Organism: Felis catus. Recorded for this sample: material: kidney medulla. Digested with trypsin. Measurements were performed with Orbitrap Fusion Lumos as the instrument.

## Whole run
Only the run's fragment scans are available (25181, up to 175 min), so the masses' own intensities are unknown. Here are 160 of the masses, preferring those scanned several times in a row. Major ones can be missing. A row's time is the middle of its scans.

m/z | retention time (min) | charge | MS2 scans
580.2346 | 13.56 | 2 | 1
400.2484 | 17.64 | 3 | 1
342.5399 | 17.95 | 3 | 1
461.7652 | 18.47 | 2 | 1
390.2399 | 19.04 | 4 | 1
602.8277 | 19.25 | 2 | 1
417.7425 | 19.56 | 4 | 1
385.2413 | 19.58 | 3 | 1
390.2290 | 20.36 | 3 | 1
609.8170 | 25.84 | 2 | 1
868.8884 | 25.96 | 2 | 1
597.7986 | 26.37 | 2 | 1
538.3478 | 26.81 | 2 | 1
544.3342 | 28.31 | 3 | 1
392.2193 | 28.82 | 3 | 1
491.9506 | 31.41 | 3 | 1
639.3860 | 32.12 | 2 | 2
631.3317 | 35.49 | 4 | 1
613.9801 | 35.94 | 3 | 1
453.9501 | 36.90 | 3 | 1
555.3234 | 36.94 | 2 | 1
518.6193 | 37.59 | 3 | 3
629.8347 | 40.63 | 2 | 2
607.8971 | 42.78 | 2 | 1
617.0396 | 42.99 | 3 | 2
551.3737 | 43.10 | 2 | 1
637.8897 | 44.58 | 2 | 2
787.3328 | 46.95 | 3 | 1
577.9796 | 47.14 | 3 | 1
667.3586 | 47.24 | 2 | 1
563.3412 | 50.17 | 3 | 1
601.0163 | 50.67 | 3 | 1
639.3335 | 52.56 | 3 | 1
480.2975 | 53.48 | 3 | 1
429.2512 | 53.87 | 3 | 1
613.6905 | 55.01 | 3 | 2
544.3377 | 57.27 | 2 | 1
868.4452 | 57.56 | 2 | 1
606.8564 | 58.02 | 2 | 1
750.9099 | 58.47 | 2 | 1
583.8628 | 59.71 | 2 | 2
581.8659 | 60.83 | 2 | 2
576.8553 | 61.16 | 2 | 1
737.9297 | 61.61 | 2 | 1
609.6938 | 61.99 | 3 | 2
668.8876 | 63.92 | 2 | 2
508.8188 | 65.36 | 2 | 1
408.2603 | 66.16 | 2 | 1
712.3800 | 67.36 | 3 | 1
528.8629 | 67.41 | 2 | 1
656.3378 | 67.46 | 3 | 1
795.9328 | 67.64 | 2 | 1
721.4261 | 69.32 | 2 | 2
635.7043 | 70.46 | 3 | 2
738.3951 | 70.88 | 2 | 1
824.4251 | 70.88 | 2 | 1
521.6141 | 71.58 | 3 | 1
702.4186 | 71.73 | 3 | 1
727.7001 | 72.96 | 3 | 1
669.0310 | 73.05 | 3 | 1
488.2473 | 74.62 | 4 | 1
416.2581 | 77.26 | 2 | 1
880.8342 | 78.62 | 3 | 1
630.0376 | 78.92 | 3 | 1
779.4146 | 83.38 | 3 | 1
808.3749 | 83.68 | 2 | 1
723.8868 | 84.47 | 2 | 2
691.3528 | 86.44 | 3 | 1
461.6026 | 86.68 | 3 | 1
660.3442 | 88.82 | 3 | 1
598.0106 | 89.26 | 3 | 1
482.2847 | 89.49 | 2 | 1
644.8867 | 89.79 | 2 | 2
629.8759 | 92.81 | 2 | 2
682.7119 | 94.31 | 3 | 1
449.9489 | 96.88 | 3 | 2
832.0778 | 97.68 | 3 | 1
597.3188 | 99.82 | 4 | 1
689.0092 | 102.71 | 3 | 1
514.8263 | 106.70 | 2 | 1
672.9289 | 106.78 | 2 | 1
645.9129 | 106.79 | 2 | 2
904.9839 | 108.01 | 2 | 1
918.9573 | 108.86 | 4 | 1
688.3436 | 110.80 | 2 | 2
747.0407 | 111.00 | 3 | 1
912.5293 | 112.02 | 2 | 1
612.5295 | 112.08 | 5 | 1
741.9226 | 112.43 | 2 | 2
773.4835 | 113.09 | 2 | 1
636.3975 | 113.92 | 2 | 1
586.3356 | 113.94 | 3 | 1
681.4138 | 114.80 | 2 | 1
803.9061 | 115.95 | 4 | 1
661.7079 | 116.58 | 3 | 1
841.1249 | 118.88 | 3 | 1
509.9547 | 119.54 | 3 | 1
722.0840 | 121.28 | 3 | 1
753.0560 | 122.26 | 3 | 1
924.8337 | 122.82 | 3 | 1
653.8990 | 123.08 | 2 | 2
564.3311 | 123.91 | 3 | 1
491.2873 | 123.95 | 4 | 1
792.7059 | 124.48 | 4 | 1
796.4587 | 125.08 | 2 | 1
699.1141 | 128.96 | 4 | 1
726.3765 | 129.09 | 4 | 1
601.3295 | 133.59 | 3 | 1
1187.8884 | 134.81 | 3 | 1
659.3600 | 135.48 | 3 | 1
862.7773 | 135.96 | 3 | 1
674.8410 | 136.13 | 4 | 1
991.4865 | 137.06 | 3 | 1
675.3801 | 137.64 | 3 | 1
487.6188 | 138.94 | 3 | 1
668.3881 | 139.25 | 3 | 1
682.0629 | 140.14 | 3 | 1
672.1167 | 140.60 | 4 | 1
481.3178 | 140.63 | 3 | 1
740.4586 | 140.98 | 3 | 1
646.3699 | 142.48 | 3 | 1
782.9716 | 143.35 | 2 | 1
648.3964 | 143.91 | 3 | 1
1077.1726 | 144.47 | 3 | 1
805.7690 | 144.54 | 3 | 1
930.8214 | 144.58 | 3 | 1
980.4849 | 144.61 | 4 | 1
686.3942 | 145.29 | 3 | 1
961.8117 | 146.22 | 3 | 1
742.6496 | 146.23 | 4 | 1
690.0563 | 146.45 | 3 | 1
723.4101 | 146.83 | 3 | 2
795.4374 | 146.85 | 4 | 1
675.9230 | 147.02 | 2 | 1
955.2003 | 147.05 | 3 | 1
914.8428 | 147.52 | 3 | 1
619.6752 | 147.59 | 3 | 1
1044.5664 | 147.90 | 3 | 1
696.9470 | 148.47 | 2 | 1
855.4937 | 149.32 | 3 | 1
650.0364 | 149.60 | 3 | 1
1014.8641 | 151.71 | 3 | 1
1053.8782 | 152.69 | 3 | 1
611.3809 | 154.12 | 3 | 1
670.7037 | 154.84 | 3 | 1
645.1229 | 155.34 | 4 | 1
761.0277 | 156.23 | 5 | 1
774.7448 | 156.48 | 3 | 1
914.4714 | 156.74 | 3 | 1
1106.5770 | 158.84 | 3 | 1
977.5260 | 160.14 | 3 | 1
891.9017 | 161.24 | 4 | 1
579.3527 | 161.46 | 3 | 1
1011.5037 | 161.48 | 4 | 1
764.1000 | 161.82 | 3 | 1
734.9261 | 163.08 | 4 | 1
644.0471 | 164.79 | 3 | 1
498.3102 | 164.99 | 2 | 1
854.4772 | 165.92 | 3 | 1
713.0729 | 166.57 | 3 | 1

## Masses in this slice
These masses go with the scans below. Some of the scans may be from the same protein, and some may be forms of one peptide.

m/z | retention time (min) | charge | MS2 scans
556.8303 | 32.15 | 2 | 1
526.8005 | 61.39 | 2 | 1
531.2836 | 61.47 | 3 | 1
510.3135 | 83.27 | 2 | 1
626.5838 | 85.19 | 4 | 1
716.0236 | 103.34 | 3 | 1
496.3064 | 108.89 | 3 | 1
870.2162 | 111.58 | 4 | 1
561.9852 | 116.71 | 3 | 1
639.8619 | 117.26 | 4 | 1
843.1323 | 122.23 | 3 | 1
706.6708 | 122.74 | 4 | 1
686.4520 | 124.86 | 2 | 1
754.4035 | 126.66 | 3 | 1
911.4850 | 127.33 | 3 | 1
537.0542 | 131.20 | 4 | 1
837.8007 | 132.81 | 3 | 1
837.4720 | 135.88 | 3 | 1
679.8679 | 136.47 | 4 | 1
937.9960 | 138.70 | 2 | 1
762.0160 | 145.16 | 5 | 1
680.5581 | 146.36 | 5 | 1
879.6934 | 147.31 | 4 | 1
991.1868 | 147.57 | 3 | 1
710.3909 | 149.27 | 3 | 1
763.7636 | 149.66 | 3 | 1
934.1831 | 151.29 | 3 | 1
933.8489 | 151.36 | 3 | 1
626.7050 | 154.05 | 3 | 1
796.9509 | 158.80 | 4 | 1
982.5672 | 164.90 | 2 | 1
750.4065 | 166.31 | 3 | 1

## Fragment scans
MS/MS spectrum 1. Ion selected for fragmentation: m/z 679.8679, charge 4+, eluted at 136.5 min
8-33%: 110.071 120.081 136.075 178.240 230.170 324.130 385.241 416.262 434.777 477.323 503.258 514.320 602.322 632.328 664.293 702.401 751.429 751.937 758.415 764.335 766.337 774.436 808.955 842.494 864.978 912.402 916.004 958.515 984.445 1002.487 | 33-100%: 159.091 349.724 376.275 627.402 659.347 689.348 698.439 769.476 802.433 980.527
Best candidate: (tmt)-GMVN(deam)GLWGK(tmt)VNVDEVGGEALGR
Chance of being right: 85%
Next best: something else (confidence 15%)
Peaks accounted for:
659.35: y_7
689.35: b_5
802.43: b_6
159.09: immonium W
230.17: whole tag
632.33: b_4
758.42: y_8
774.44: a_6
1002.49: y_10
751.94: b_10²⁺+i
602.32: y_6
416.26: y_4
864.98: y_15²⁺
751.43: b_10²⁺

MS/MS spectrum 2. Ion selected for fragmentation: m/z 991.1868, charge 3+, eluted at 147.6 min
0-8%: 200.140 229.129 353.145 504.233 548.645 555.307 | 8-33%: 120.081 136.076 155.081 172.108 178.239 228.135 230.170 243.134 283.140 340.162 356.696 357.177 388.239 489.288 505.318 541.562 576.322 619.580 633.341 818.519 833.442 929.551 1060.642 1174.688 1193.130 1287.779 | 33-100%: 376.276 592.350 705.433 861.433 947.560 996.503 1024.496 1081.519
Best candidate: (tmt)-GTTSGPMYGPGQSSFLNIELISEK(tmt)
Chance of being right: 99%
Peaks accounted for:
1024.50: b_8
592.35: y_3
1081.52: b_9
861.43: b_7
947.56: y_6
705.43: y_4
996.50: a_8
376.28: y_1
633.34: b_5
505.32: y_2
283.14: internal-PGQ
230.17: whole tag
818.52: y_5
833.44: a_7
1174.69: y_8
576.32: b_4
136.08: immonium Y
489.29: b_3
120.08: immonium F
1060.64: y_7
1287.78: y_9
228.14: internal-LN
340.16: internal-GPGQ
155.08: internal-GP
357.18: internal-NIE
243.13: internal-IE
929.55: y_6-H2O
388.24: b_2
200.14: internal-LN-CO

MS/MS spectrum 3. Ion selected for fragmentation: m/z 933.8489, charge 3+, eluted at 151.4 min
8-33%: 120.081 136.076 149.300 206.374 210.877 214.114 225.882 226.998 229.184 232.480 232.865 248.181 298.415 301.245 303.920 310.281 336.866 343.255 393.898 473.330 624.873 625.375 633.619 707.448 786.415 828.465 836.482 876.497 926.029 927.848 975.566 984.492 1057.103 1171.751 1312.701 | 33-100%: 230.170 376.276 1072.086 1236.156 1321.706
Best candidate: (tmt)-VNVDEVGGEALGRLLVVYPWTQR
Chance of being right: 90%
Peaks accounted for:
230.17: whole tag
1072.09: y_19²⁺
1236.16: y_22²⁺
975.57: b_17²⁺
1312.70: b_11
136.08: immonium Y
836.48: y_14²⁺
1057.10: b_18²⁺
876.50: b_15²⁺
927.85: precursor-H2O³⁺
926.03: b_16²⁺
786.42: b_5
301.25: a_1

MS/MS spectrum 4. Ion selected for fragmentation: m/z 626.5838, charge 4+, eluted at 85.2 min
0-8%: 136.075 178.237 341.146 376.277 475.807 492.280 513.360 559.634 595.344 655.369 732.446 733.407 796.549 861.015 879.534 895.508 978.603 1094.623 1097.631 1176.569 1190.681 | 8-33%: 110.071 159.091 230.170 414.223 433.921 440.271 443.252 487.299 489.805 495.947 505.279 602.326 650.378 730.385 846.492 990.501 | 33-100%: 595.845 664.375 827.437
Best candidate: (tmt)-K(tmt)YEVPDHWYPQDLQAR
Chance of being right: 99%
Peaks accounted for:
595.85: b_6²⁺
827.44: y_7
664.38: b_7²⁺
159.09: immonium W
110.07: immonium H
990.50: y_8
443.25: b_7³⁺
489.81: b_4²⁺
487.30: y_4
505.28: b_8³⁺
440.27: b_3²⁺
414.22: y_7²⁺
730.39: y_6
602.33: y_5
230.17: whole tag
978.60: b_4
1190.68: b_6
879.53: b_3
655.37: b_7-H2O²⁺
136.08: immonium Y
559.63: b_9³⁺
341.15: internal-PQD
Further peaks fit a co-eluting peptide: (tmt)-VQFELHYQEVK(tmt)/3 at m/z 626.69, with y_1 376.28, y_4 732.45, b_4 733.41, b_5 846.49, y_5 895.51

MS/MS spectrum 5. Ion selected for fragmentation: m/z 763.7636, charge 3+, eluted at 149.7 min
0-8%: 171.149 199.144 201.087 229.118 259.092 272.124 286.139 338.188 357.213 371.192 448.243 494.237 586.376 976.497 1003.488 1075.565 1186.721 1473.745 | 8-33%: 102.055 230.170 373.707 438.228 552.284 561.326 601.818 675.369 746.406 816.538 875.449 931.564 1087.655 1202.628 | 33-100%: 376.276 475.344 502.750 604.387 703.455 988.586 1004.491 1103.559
Best candidate: (tmt)-MSINAEEVVVGDLVEVK(tmt)
Chance of being right: 99%
Peaks accounted for:
1004.49: b_7
604.39: y_3
1103.56: b_8
376.28: y_1
703.46: y_4
475.34: y_2
988.59: y_7
875.45: b_6
746.41: b_5
675.37: b_4
1202.63: b_9
1087.66: y_8
816.54: y_5
561.33: b_3
931.56: y_6
230.17: whole tag
102.06: immonium E
259.09: internal-EE
976.50: a_7
586.38: y_3-H2O
272.12: internal-VGD
199.14: internal-VV
229.12: internal-EV
448.24: b_2
1186.72: y_9
201.09: internal-AE
171.15: internal-VV-CO
1075.57: a_8
286.14: internal-GDL
1473.75: b_12
371.19: internal-VVGD

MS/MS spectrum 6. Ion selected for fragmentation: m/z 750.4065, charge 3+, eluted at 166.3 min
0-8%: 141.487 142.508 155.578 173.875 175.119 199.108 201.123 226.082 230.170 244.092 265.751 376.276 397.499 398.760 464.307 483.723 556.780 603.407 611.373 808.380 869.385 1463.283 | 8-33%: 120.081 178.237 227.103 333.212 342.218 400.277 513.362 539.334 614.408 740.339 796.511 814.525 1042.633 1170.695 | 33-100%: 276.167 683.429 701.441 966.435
Best candidate: (tmt)-AVITSLLDQIPEMFADTR
Chance of being right: 99%
Peaks accounted for:
966.44: y_8
701.44: b_5
276.17: y_2
683.43: b_5-H2O
814.53: b_6
1042.63: b_8
1170.70: b_9
740.34: y_6
614.41: b_4
796.51: b_6-H2O
513.36: b_3
120.08: immonium F
400.28: b_2
227.10: internal-PE
199.11: internal-PE-CO
483.72: y_8²⁺
230.17: whole tag
869.39: y_7
244.09: internal-DQ
175.12: y_1
201.12: internal-SL

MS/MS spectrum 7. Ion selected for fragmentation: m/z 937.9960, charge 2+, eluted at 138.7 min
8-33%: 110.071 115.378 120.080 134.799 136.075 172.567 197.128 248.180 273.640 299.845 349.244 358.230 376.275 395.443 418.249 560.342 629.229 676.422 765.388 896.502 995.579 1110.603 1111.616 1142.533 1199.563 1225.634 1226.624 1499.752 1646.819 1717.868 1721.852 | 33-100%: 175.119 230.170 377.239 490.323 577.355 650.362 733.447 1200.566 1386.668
Best candidate: (tmt)-FISVGYVDDTQFVR
Chance of being right: 99%
Peaks accounted for:
230.17: whole tag
377.24: b_1
650.36: y_5
577.36: b_3
175.12: y_1
490.32: b_2
1200.57: y_10+i
733.45: b_5
765.39: y_6
676.42: b_4
1199.56: y_10
896.50: b_6
1111.62: b_8+i
349.24: a_1
1225.63: b_9
136.08: immonium Y
1110.60: b_8
995.58: b_7
120.08: immonium F

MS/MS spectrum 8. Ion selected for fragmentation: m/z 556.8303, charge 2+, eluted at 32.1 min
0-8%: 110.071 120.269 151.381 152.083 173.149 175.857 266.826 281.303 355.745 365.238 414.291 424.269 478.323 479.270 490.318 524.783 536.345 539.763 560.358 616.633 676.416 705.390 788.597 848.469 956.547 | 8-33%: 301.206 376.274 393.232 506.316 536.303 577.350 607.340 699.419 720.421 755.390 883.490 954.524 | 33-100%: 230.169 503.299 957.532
Best candidate: (tmt)-YLQSLLF
Chance of being right: 25%
Next best: (tmt)-YLQSIIF (confidence 25%); (tmt)-YIQSLLF (confidence 25%); something else (confidence 25%)
Peaks accounted for (top candidate):
230.17: whole tag
393.23: b_1
607.34: y_5
720.42: y_6
506.32: b_2
365.24: a_1
478.32: a_2

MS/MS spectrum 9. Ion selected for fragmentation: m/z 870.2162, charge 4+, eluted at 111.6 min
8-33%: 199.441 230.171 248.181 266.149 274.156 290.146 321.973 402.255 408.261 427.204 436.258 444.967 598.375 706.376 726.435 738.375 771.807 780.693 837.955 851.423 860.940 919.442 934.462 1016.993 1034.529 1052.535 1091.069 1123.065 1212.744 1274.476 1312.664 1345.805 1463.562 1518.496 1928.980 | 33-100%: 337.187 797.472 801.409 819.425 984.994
Best candidate: (tmt)-TAPVQAPPAAVIVTETPEPAM(ox)TSGVYRPPGAR isolated at M+1
Chance of being right: 50%
Next best: (tmt)-TAPVQAPPAAVIVTETPEPAMTSGVYRPP(ox)GAR isolated at M+1 (confidence 35%); something else (confidence 15%)
Peaks accounted for (top candidate):
797.47: b_6
819.43: y_16-CH4SO²⁺
984.99: y_19-CH4SO²⁺
337.19: internal-APPA
726.44: b_5
1091.07: y_21-CH4SO²⁺
266.15: internal-APP
230.17: whole tag
436.26: internal-PPAAV
598.38: b_4
706.38: y_14-CH4SO²⁺
1016.99: y_19²⁺
738.38: y_14²⁺
1345.81: b_12
402.26: b_2
851.42: y_16²⁺
1123.07: y_21²⁺

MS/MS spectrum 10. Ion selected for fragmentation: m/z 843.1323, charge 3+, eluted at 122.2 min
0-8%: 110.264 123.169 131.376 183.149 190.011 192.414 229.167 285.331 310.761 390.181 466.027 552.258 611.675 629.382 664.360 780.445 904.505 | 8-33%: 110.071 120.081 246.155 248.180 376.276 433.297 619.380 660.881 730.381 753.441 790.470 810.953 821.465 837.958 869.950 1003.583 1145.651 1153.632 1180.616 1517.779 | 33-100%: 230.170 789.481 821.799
Best candidate: (tmt)-GFLSAEEK(tmt)GM(ox)VN(deam)GLWGK(tmt)
Chance of being right: 90%
Peaks accounted for:
821.80: precursor-CH4SO³⁺
789.48: y_5
230.17: whole tag
120.08: immonium F
376.28: y_1
433.30: y_2
660.88: b_8²⁺
619.38: y_3
869.95: b_12²⁺
1003.58: y_7
904.51: y_6

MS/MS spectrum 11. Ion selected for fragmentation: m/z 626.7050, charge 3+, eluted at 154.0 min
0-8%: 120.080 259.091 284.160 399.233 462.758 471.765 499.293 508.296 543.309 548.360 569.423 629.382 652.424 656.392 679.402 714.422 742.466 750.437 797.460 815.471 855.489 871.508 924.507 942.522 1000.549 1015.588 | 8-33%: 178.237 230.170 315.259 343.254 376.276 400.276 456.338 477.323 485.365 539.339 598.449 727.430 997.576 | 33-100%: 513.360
Best candidate: (tmt)-LIEETISIAMATK(tmt)
Chance of being right: 99%
Peaks accounted for:
343.25: b_1
376.28: y_1
230.17: whole tag
997.58: b_7-H2O
456.34: b_2
477.32: y_2
315.26: a_1
714.42: b_4
815.47: b_5
679.40: y_4
548.36: y_3
750.44: y_5
1015.59: b_7
797.46: b_5-H2O

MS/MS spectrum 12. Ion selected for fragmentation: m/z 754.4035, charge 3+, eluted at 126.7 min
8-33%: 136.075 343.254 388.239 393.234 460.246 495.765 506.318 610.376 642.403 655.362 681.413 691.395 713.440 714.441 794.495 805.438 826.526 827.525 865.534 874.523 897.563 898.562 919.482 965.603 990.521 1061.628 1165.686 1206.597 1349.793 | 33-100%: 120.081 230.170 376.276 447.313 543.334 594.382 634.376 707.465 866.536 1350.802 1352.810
Best candidate: (tmt)-YLQGNNASENSFLFAK(tmt)
Chance of being right: 99%
Peaks accounted for:
230.17: whole tag
594.38: y_3
447.31: y_2
376.28: y_1
707.47: y_4
120.08: immonium F
634.38: b_3
990.52: b_7
506.32: b_2
919.48: b_6
805.44: b_5
136.08: immonium Y
393.23: b_1
1206.60: b_9
691.40: b_4
Further peaks fit a co-eluting peptide: (tmt)-LAEVALAYAK(tmt)/2 at m/z 753.97, with b_3 543.33, y_3 610.38, b_4 642.40, y_4 681.41, b_5 713.44, y_5 794.50, b_6 826.53, y_6 865.53, b_7 897.56

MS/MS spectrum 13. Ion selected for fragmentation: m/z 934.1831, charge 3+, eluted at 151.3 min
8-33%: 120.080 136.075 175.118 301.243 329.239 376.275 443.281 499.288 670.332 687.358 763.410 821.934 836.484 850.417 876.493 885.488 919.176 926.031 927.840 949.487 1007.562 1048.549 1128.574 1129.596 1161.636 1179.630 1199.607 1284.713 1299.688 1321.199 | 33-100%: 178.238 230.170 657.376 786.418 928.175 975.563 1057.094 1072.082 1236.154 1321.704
Best candidate: (tmt)-VNVDEVGGEALGRLLVVYPWTQR isolated at M+1
Chance of being right: 99%
Peaks accounted for:
230.17: whole tag
1072.08: y_19²⁺
928.18: precursor-NH3³⁺
1236.15: y_22²⁺
975.56: b_17²⁺
786.42: b_5
657.38: b_4
1057.09: b_18²⁺
175.12: y_1
850.42: y_6
1129.60: y_20²⁺
329.24: b_1
687.36: y_5
926.03: b_16²⁺
443.28: b_2
1161.64: y_9
1007.56: y_18²⁺
949.49: y_7
836.48: y_14²⁺
1128.57: b_9
1048.55: y_8
670.33: y_5-NH3
301.24: a_1
136.08: immonium Y
763.41: b_13²⁺
1199.61: b_10
885.49: b_6
927.84: precursor-H2O³⁺
876.49: b_15²⁺

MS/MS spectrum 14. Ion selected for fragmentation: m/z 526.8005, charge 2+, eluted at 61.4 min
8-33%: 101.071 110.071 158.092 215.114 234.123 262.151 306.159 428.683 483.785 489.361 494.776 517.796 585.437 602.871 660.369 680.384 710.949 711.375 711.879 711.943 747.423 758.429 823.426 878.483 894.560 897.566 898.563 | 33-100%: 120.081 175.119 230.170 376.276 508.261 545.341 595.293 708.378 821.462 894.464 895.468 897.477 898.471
Best candidate: (tmt)-YDSLLGR
Chance of being right: 99%
Peaks accounted for:
230.17: whole tag
545.34: y_5
708.38: b_4
175.12: y_1
508.26: b_2
595.29: b_3
821.46: b_5
878.48: b_6
660.37: y_6
158.09: y_1-NH3
215.11: y_2-NH3
517.80: precursor-H2O²⁺
680.38: a_4

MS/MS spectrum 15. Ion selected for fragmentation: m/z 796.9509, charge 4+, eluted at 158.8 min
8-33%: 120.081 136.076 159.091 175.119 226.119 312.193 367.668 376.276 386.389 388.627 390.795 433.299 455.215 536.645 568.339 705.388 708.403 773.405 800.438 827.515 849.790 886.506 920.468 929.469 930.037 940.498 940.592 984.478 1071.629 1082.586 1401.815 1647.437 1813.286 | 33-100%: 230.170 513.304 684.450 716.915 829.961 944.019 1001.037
Best candidate: (tmt)-AEK(tmt)PLFSSNPELDNLMIQAIQVLR
Chance of being right: 90%
Peaks accounted for:
716.92: b_9²⁺
1001.04: b_14²⁺
829.96: b_11²⁺
944.02: b_13²⁺
230.17: whole tag
940.59: y_8
827.52: y_7
175.12: y_1
1071.63: y_9
120.08: immonium F
886.51: b_12²⁺
455.22: internal-PELD
708.40: b_9-NH3²⁺

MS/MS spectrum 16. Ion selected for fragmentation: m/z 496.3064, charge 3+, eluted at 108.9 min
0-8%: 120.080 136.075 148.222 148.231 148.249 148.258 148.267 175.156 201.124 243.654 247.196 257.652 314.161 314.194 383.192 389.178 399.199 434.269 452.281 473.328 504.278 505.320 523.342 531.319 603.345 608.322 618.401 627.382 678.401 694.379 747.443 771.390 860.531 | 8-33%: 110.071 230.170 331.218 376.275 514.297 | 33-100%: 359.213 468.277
Best candidate: (tmt)-FHLLELEK(tmt)
Chance of being right: 99%
Peaks accounted for:
230.17: whole tag
514.30: b_2
376.28: y_1
110.07: immonium H
314.19: b_3²⁺
618.40: y_3
747.44: y_4
120.08: immonium F
505.32: y_2
627.38: b_3
257.65: b_2²⁺
860.53: y_5

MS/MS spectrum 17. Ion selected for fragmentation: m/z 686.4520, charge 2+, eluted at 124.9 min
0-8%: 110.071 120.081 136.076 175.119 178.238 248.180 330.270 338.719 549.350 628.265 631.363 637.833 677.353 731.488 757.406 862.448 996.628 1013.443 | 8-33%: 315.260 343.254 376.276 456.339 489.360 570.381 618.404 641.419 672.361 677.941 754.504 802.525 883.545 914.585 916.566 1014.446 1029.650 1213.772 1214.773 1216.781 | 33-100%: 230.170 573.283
Best candidate: (tmt)-LINAIELK(tmt)
Chance of being right: 99%
Peaks accounted for:
230.17: whole tag
376.28: y_1
343.25: b_1
1029.65: y_7
916.57: y_6
618.40: y_3
489.36: y_2
883.55: b_6
570.38: b_3
315.26: a_1
641.42: b_4
754.50: b_5
456.34: b_2
802.53: y_5
677.94: precursor-NH3²⁺
996.63: b_7
731.49: y_4

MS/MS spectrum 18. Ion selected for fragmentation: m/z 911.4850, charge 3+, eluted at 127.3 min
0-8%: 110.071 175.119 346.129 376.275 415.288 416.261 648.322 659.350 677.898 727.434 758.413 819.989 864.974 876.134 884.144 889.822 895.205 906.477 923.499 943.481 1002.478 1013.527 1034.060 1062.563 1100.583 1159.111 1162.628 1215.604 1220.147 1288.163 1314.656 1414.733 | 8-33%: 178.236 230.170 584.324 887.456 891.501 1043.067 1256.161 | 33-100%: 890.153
Relative to scan 1, the neutral mass is about 15.99 Da heavier. Recurring here: that scan's y_4, y_7, y_8, y_10 and y_15²⁺. Shifted by that mass: scan 1's b_4 to 648.32.
Best candidate: (tmt)-GM(ox)VN(deam)GLWGK(tmt)VNVDEVGGEALGR
Chance of being right: 98%
Peaks accounted for:
890.15: precursor-CH4SO³⁺
1043.07: y_18²⁺
584.32: b_4-CH4SO
887.46: y_9
230.17: whole tag
758.41: y_8
1100.58: y_19²⁺
1215.60: y_12
923.50: b_13²⁺
648.32: b_4
416.26: y_4
1314.66: y_13
1034.06: y_18-H2O²⁺
864.97: y_15²⁺
659.35: y_7
175.12: y_1
1002.48: y_10

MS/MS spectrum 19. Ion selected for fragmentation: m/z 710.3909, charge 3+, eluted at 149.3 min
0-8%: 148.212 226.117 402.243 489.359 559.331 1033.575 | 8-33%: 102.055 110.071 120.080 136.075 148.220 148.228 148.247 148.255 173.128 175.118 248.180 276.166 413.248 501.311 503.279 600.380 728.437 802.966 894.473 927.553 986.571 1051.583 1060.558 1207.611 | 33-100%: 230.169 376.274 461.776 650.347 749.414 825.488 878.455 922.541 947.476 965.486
Best candidate: (tmt)-WSFVESLEPPQVVQVR
Chance of being right: 99%
Peaks accounted for:
922.54: y_8
230.17: whole tag
461.78: y_8²⁺
650.35: b_3
749.41: b_4
965.49: b_6
825.49: y_7
878.46: b_5
947.48: b_6-H2O
1207.61: b_8
413.25: y_7²⁺
120.08: immonium F
600.38: y_5
503.28: b_2
175.12: y_1
1051.58: y_9
728.44: y_6
1060.56: b_7-H2O
501.31: y_4
102.06: immonium E
226.12: internal-PQ
1033.58: y_9-H2O
402.24: y_3

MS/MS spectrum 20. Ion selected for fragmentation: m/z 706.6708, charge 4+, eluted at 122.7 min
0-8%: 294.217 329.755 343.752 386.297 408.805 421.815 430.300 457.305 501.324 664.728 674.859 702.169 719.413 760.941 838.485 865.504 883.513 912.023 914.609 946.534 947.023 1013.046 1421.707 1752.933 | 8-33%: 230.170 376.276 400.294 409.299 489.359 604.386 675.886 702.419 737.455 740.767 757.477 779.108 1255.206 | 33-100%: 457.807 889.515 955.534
Best candidate: (tmt)-K(tmt)VLN(deam)SFSDGLK(tmt)NIDDLK(tmt)
Chance of being right: 99%
Peaks accounted for:
457.81: b_4²⁺
955.53: y_13²⁺
737.46: y_9²⁺
230.17: whole tag
489.36: y_2
702.42: b_13³⁺
779.11: b_15³⁺
400.29: b_3²⁺
675.89: b_8²⁺
604.39: y_3
740.77: b_14³⁺
376.28: y_1
1013.05: y_14²⁺
702.17: precursor-H2O⁴⁺
946.53: y_6
719.41: y_4
294.22: b_1²⁺
838.49: y_11²⁺
912.02: y_12²⁺
343.75: b_2²⁺
664.73: b_12³⁺
914.61: b_4
947.02: y_13-NH3²⁺
760.94: b_10²⁺
501.32: b_5²⁺

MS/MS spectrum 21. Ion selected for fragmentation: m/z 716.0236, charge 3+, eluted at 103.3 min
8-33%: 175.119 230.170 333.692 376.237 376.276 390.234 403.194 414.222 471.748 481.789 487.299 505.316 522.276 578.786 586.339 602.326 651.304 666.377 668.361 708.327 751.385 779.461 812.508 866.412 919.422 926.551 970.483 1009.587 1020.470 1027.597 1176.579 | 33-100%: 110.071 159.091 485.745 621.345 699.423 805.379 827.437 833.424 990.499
Compared with scan 4, the neutral mass is about 357.26 Da lighter. The peaks in common include scan 4's y_4, y_5, y_7, y_7²⁺ and y_8. Moved by the same mass, divided by the ion's charge: that scan's b_3 to 522.28 (b_2 here), b_4 to 621.35 (b_3 here), b_6 to 833.42 (b_5 here), b_7²⁺ to 485.75 (b_6²⁺ here).
Best candidate: (tmt)-YEVPDHWYPQDLQAR
Chance of being right: 99%
Peaks accounted for:
827.44: y_7
833.42: b_5
485.75: b_6²⁺
110.07: immonium H
621.35: b_3
990.50: y_8
159.09: immonium W
522.28: b_2
487.30: y_4
970.48: b_6
1176.58: y_9
230.17: whole tag
175.12: y_1
602.33: y_5
414.22: y_7²⁺
578.79: b_7²⁺

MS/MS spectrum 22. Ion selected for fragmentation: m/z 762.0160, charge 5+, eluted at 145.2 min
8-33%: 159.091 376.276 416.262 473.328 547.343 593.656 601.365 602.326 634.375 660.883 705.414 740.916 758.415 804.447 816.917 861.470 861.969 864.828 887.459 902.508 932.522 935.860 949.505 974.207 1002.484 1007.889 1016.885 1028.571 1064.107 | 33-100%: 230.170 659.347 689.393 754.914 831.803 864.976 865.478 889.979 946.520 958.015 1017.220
Relative to scan 1, this peptide measures about 1089.60 Da heavier. Shared peaks include scan 1's y_4, y_6, y_7, y_8, y_10 and y_15²⁺.
Best candidate: (tmt)-GFLSAEEK(tmt)GMVNGLWGK(tmt)VNVDEVGGEALGR
Chance of being right: 99%
Peaks accounted for:
659.35: y_7
889.98: b_13²⁺
958.02: y_16²⁺
865.48: y_15²⁺+i
689.39: b_9²⁺
864.98: y_15²⁺
946.52: b_14²⁺
754.91: b_10²⁺
230.17: whole tag
804.45: b_11²⁺
159.09: immonium W
660.88: b_8²⁺
758.42: y_8
1002.48: y_10
602.33: y_6
416.26: y_4
861.97: b_12²⁺+i
887.46: y_9
861.47: b_12²⁺
902.51: b_19³⁺
601.37: internal-WGK(tmt)
705.41: b_5
949.51: y_16-NH3²⁺
1016.89: b_22³⁺
634.38: b_4
547.34: b_3

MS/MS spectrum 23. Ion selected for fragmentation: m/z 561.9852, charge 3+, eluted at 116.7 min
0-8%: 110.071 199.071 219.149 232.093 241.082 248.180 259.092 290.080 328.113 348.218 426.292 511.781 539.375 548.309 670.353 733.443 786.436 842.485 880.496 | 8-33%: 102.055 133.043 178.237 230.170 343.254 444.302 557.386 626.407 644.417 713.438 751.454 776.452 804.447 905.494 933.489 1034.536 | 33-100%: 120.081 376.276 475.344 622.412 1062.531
Best candidate: (tmt)-LTLSC(cam)EEFVK(tmt)
Chance of being right: 99%
Peaks accounted for:
376.28: y_1
475.34: y_2
622.41: y_3
120.08: immonium F
1062.53: b_7
557.39: b_3
644.42: b_4
933.49: b_6
444.30: b_2
626.41: b_4-H2O
804.45: b_5
230.17: whole tag
751.45: y_4
102.06: immonium E
343.25: b_1
905.49: a_6
133.04: immonium C(cam)
1034.54: a_7
776.45: a_5
241.08: internal-EE-H2O
733.44: y_4-H2O
290.08: internal-C(cam)E
880.50: y_5
786.44: b_5-H2O
259.09: internal-EE
426.29: b_2-H2O
539.38: b_3-H2O

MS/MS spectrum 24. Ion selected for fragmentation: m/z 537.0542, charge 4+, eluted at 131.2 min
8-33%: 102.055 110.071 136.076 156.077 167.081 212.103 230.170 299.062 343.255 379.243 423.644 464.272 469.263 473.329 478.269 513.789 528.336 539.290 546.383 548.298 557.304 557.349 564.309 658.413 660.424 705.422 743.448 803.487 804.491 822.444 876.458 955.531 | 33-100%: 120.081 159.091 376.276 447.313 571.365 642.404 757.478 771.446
Best candidate: (tmt)-LIDAETTASAWPNVAK(tmt)
Chance of being right: 99%
Peaks accounted for:
447.31: y_2
376.28: y_1
771.45: b_5
757.48: y_5
159.09: immonium W
642.40: b_4
571.37: b_3
212.10: internal-PN
230.17: whole tag
546.38: y_3
660.42: y_4
343.26: b_1
102.06: immonium E
379.24: y_5²⁺
955.53: b_7-H2O
743.45: a_5

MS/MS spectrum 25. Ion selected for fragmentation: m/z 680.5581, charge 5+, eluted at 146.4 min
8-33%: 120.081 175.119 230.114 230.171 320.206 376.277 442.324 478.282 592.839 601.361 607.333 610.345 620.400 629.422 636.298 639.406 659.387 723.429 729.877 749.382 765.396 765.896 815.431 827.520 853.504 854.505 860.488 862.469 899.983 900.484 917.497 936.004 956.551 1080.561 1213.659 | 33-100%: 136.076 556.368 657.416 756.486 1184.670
Best candidate: (tmt)-LVNTVAGC(cam)ADDALAGLVAC(cam)NPNLHLLQGHR
Chance of being right: 90%
Peaks accounted for:
657.42: b_4
556.37: b_3
1184.67: y_10
756.49: b_5
860.49: y_7
765.90: y_13²⁺+i
639.41: b_4-H2O
592.84: y_10²⁺
442.32: b_2
827.52: b_6
765.40: y_13²⁺
723.43: y_6
610.35: y_5
900.48: y_16²⁺+i
629.42: a_4
956.55: y_8-NH3
729.88: y_12²⁺
478.28: internal-NLHL
230.17: whole tag
899.98: y_16²⁺
175.12: y_1

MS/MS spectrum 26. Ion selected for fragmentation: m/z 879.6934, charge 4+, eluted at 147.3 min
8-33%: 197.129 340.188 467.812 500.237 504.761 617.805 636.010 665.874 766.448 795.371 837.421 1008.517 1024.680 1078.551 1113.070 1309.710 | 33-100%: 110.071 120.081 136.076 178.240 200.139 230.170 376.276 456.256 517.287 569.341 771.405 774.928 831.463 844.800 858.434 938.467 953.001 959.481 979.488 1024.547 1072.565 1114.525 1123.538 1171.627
Best candidate: IHSQEEALAVMDVLHAMGPDTVVITSSDLPSPR
Chance of being right: 90%
Peaks accounted for:
959.48: y_9
569.34: y_5
456.26: y_4
110.07: immonium H
858.43: y_8
979.49: b_9
1072.57: y_10
771.41: y_7
1123.54: b_21²⁺
1114.53: b_21-H2O²⁺
938.47: b_17²⁺
1171.63: y_11
837.42: b_15²⁺
1078.55: b_10
795.37: b_7

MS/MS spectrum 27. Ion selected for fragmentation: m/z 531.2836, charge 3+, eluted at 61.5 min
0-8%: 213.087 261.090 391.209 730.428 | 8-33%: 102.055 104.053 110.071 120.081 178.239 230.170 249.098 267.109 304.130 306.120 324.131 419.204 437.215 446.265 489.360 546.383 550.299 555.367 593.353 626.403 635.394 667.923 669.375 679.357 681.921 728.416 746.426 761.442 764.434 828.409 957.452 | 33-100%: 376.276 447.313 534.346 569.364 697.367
Best candidate: EHGLIFMETSAK(tmt)
Chance of being right: 99%
Peaks accounted for:
376.28: y_1
447.31: y_2
534.35: y_3
697.37: b_6
635.39: y_4
230.17: whole tag
120.08: immonium F
550.30: b_5
437.22: b_4
104.05: immonium M
324.13: b_3
267.11: b_2
828.41: b_7
102.06: a_1
746.43: y_5-H2O
419.20: b_4-H2O
306.12: b_3-H2O
669.38: a_6
110.07: immonium H
764.43: y_5
957.45: b_8
249.10: b_2-H2O
679.36: b_6-H2O
261.09: internal-ME

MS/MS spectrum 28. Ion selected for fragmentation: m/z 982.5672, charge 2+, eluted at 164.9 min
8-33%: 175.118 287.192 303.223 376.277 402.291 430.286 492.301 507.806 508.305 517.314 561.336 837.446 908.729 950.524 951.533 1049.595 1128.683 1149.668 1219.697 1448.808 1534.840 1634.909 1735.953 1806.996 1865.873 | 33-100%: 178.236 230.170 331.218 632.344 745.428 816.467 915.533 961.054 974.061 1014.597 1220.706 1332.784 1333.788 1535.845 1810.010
Best candidate: (tmt)-TVSDLAVVLFETATLR
Chance of being right: 99%
Peaks accounted for:
632.34: b_4
816.47: b_6
230.17: whole tag
915.53: b_7
974.06: precursor-NH3²⁺
1333.79: y_12+i
745.43: b_5
331.22: b_1
1014.60: b_8
1332.78: y_12
175.12: y_1
430.29: b_2
561.34: y_5
303.22: a_1
1049.60: y_9
837.45: y_7
402.29: a_2
517.31: b_3
1534.84: y_14
951.53: y_8+i
1219.70: y_11
950.52: y_8

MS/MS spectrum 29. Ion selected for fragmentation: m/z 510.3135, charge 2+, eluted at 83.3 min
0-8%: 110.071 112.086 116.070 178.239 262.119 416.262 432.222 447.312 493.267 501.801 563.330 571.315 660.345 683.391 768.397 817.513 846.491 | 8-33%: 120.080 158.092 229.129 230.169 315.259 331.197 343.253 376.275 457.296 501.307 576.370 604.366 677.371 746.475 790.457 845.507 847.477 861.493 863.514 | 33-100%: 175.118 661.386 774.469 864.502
Best candidate: (tmt)-LNFGLAR
Chance of being right: 99%
Peaks accounted for:
661.39: b_4
774.47: b_5
175.12: y_1
230.17: whole tag
457.30: b_2
677.37: y_6
845.51: b_6
746.48: a_5
229.13: y_2-NH3
158.09: y_1-NH3
343.25: b_1
120.08: immonium F
501.31: precursor-H2O²⁺
576.37: a_3
315.26: a_1
604.37: b_3
501.80: precursor-NH3²⁺
563.33: y_5
817.51: a_6
112.09: immonium R-NH3
660.35: y_6-NH3
262.12: internal-NF
432.22: internal-NFGL
416.26: y_4

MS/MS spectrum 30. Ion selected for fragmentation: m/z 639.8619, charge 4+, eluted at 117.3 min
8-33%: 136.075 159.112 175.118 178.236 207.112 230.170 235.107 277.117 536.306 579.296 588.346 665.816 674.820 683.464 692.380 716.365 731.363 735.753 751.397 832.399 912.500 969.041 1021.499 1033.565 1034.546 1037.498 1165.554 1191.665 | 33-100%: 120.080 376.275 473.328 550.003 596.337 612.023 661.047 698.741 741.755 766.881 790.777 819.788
Best candidate: unassigned

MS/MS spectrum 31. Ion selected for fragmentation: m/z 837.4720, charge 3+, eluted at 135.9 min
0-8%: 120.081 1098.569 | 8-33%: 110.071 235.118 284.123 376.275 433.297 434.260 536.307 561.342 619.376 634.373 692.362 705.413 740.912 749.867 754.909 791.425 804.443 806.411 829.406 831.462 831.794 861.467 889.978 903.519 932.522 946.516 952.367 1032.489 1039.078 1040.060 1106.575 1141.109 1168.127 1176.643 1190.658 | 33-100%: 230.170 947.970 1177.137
Compared with scan 22, this peptide measures about 1295.65 Da lighter. Shared peaks include that scan's b_4, b_5, b_10²⁺, b_11²⁺, b_12²⁺, b_13²⁺ and b_14²⁺.
Best candidate: (tmt)-GFLSAEEK(tmt)GMVNGLWGK(tmt)
Chance of being right: 99%
Peaks accounted for:
230.17: whole tag
376.28: y_1
433.30: y_2
619.38: y_3
754.91: b_10²⁺
889.98: b_13²⁺
861.47: b_12²⁺
946.52: b_14²⁺
903.52: y_6
831.79: precursor-NH3³⁺
1190.66: y_9
434.26: b_2
705.41: b_5
804.44: b_11²⁺
634.37: b_4
1039.08: y_15²⁺
831.46: precursor-H2O³⁺
120.08: immonium F

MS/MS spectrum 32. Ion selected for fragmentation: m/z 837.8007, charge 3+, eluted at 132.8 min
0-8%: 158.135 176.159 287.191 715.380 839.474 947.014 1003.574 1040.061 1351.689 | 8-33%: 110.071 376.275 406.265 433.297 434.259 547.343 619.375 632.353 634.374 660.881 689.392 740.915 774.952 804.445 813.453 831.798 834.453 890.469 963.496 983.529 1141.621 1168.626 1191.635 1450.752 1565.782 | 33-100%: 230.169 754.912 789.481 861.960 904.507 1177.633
Compared with scan 31, this peptide measures about 0.99 Da heavier. The peaks in common include scan 31's b_2, b_4, b_10²⁺, b_11²⁺, y_1, y_2 and y_3. Moved by the same mass, divided by the ion's charge: that scan's b_12²⁺ to 861.96, b_13²⁺ to 890.47, b_14²⁺ to 947.01, y_6 to 904.51, y_9 to 1191.64.
Best candidate: (tmt)-GFLSAEEK(tmt)GMVN(deam)GLWGK(tmt)
Chance of being right: 99%
Peaks accounted for:
789.48: y_5
861.96: b_12²⁺
230.17: whole tag
904.51: y_6
754.91: b_10²⁺
433.30: y_2
434.26: b_2
619.38: y_3
689.39: b_9²⁺
804.45: b_11²⁺
547.34: b_3
376.28: y_1
834.45: b_6
660.88: b_8²⁺
890.47: b_13²⁺
634.37: b_4
963.50: b_7
1191.64: y_9
831.80: precursor-H2O³⁺
406.27: a_2
774.95: y_10²⁺
839.47: y_11²⁺
1040.06: b_15²⁺
287.19: b_1
1003.57: y_7
947.01: b_14²⁺

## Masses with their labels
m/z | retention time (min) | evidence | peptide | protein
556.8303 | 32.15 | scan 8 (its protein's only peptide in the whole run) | (tmt)-YLQSLLF (only a guess) | ABCA10, if the peptide is right (rests on one peptide)
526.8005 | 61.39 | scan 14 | (tmt)-YDSLLGR | PPP1R12A
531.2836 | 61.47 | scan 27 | EHGLIFMETSAK(tmt) | ATP5MC3
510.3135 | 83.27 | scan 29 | (tmt)-LNFGLAR | TKFC
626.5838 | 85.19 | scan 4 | (tmt)-K(tmt)YEVPDHWYPQDLQAR | glutathione transferase (A0ABI7ZEY2)
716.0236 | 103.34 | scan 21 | (tmt)-YEVPDHWYPQDLQAR | glutathione transferase (A0ABI7ZEY2)
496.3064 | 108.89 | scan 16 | (tmt)-FHLLELEK(tmt) | MEIS1
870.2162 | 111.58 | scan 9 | (tmt)-TAPVQAPPAAVIVTETPEPAM(ox)TSGVYRPPGAR isolated at M+1 (site uncertain) | CDV3
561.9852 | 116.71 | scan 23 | (tmt)-LTLSC(cam)EEFVK(tmt) | ETHE1
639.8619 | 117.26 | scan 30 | unknown | -
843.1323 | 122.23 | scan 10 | (tmt)-GFLSAEEK(tmt)GM(ox)VN(deam)GLWGK(tmt) | a variant or close relative of HBB
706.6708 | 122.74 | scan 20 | (tmt)-K(tmt)VLN(deam)SFSDGLK(tmt)NIDDLK(tmt) | HBB (or a close relative)
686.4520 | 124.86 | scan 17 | (tmt)-LINAIELK(tmt) | MARS1
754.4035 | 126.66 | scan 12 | (tmt)-YLQGNNASENSFLFAK(tmt) | ACAD11
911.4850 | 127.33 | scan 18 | (tmt)-GM(ox)VN(deam)GLWGK(tmt)VNVDEVGGEALGR | a variant or close relative of HBB
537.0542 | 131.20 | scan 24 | (tmt)-LIDAETTASAWPNVAK(tmt) | TKFC
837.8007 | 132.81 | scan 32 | (tmt)-GFLSAEEK(tmt)GMVN(deam)GLWGK(tmt) | a variant or close relative of HBB
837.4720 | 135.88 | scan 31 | (tmt)-GFLSAEEK(tmt)GMVNGLWGK(tmt) | a variant or close relative of HBB
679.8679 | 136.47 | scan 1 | (tmt)-GMVN(deam)GLWGK(tmt)VNVDEVGGEALGR | a variant or close relative of HBB
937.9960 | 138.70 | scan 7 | (tmt)-FISVGYVDDTQFVR | FLA-I
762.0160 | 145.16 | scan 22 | (tmt)-GFLSAEEK(tmt)GMVNGLWGK(tmt)VNVDEVGGEALGR | a variant or close relative of HBB
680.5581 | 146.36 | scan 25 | (tmt)-LVNTVAGC(cam)ADDALAGLVAC(cam)NPNLHLLQGHR | TKFC
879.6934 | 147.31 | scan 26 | IHSQEEALAVMDVLHAMGPDTVVITSSDLPSPR | PDXK
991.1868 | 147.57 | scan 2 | (tmt)-GTTSGPMYGPGQSSFLNIELISEK(tmt) | DPYD
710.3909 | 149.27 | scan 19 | (tmt)-WSFVESLEPPQVVQVR | MRPL45
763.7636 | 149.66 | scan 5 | (tmt)-MSINAEEVVVGDLVEVK(tmt) | ATP1A1
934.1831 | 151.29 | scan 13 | (tmt)-VNVDEVGGEALGRLLVVYPWTQR isolated at M+1 | HBB (or a close relative)
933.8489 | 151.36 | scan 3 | (tmt)-VNVDEVGGEALGRLLVVYPWTQR | HBB (or a close relative)
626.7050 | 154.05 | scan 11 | (tmt)-LIEETISIAMATK(tmt) | GOSR1
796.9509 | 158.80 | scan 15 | (tmt)-AEK(tmt)PLFSSNPELDNLMIQAIQVLR | MEIS1
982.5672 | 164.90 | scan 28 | (tmt)-TVSDLAVVLFETATLR | HSP90B1
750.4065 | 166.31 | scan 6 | (tmt)-AVITSLLDQIPEMFADTR | SEC24C

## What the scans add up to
- Scans 1, 3, 10, 13, 18, 20, 22, 31 and 32: 5 peptides of Hemoglobin subunit beta-A/B (HBB, P07412) or of its close relatives.
- Scans 4 and 21: 2 peptides of glutathione transferase (A0ABI7ZEY2). These scans cover residues 114-129 of its 277 residues.
- Scans 15 and 16: 2 peptides of Homeobox domain-containing protein (MEIS1, A0ABI7YTX6). These scans cover residues 130-161 of its 494 residues.
- Scans 24, 25 and 29: 3 peptides of Triokinase/FMN cyclase (TKFC, A0ABI8ABE6). These scans cover residues 6-35, 116-122 and 326-341 of its 578 residues.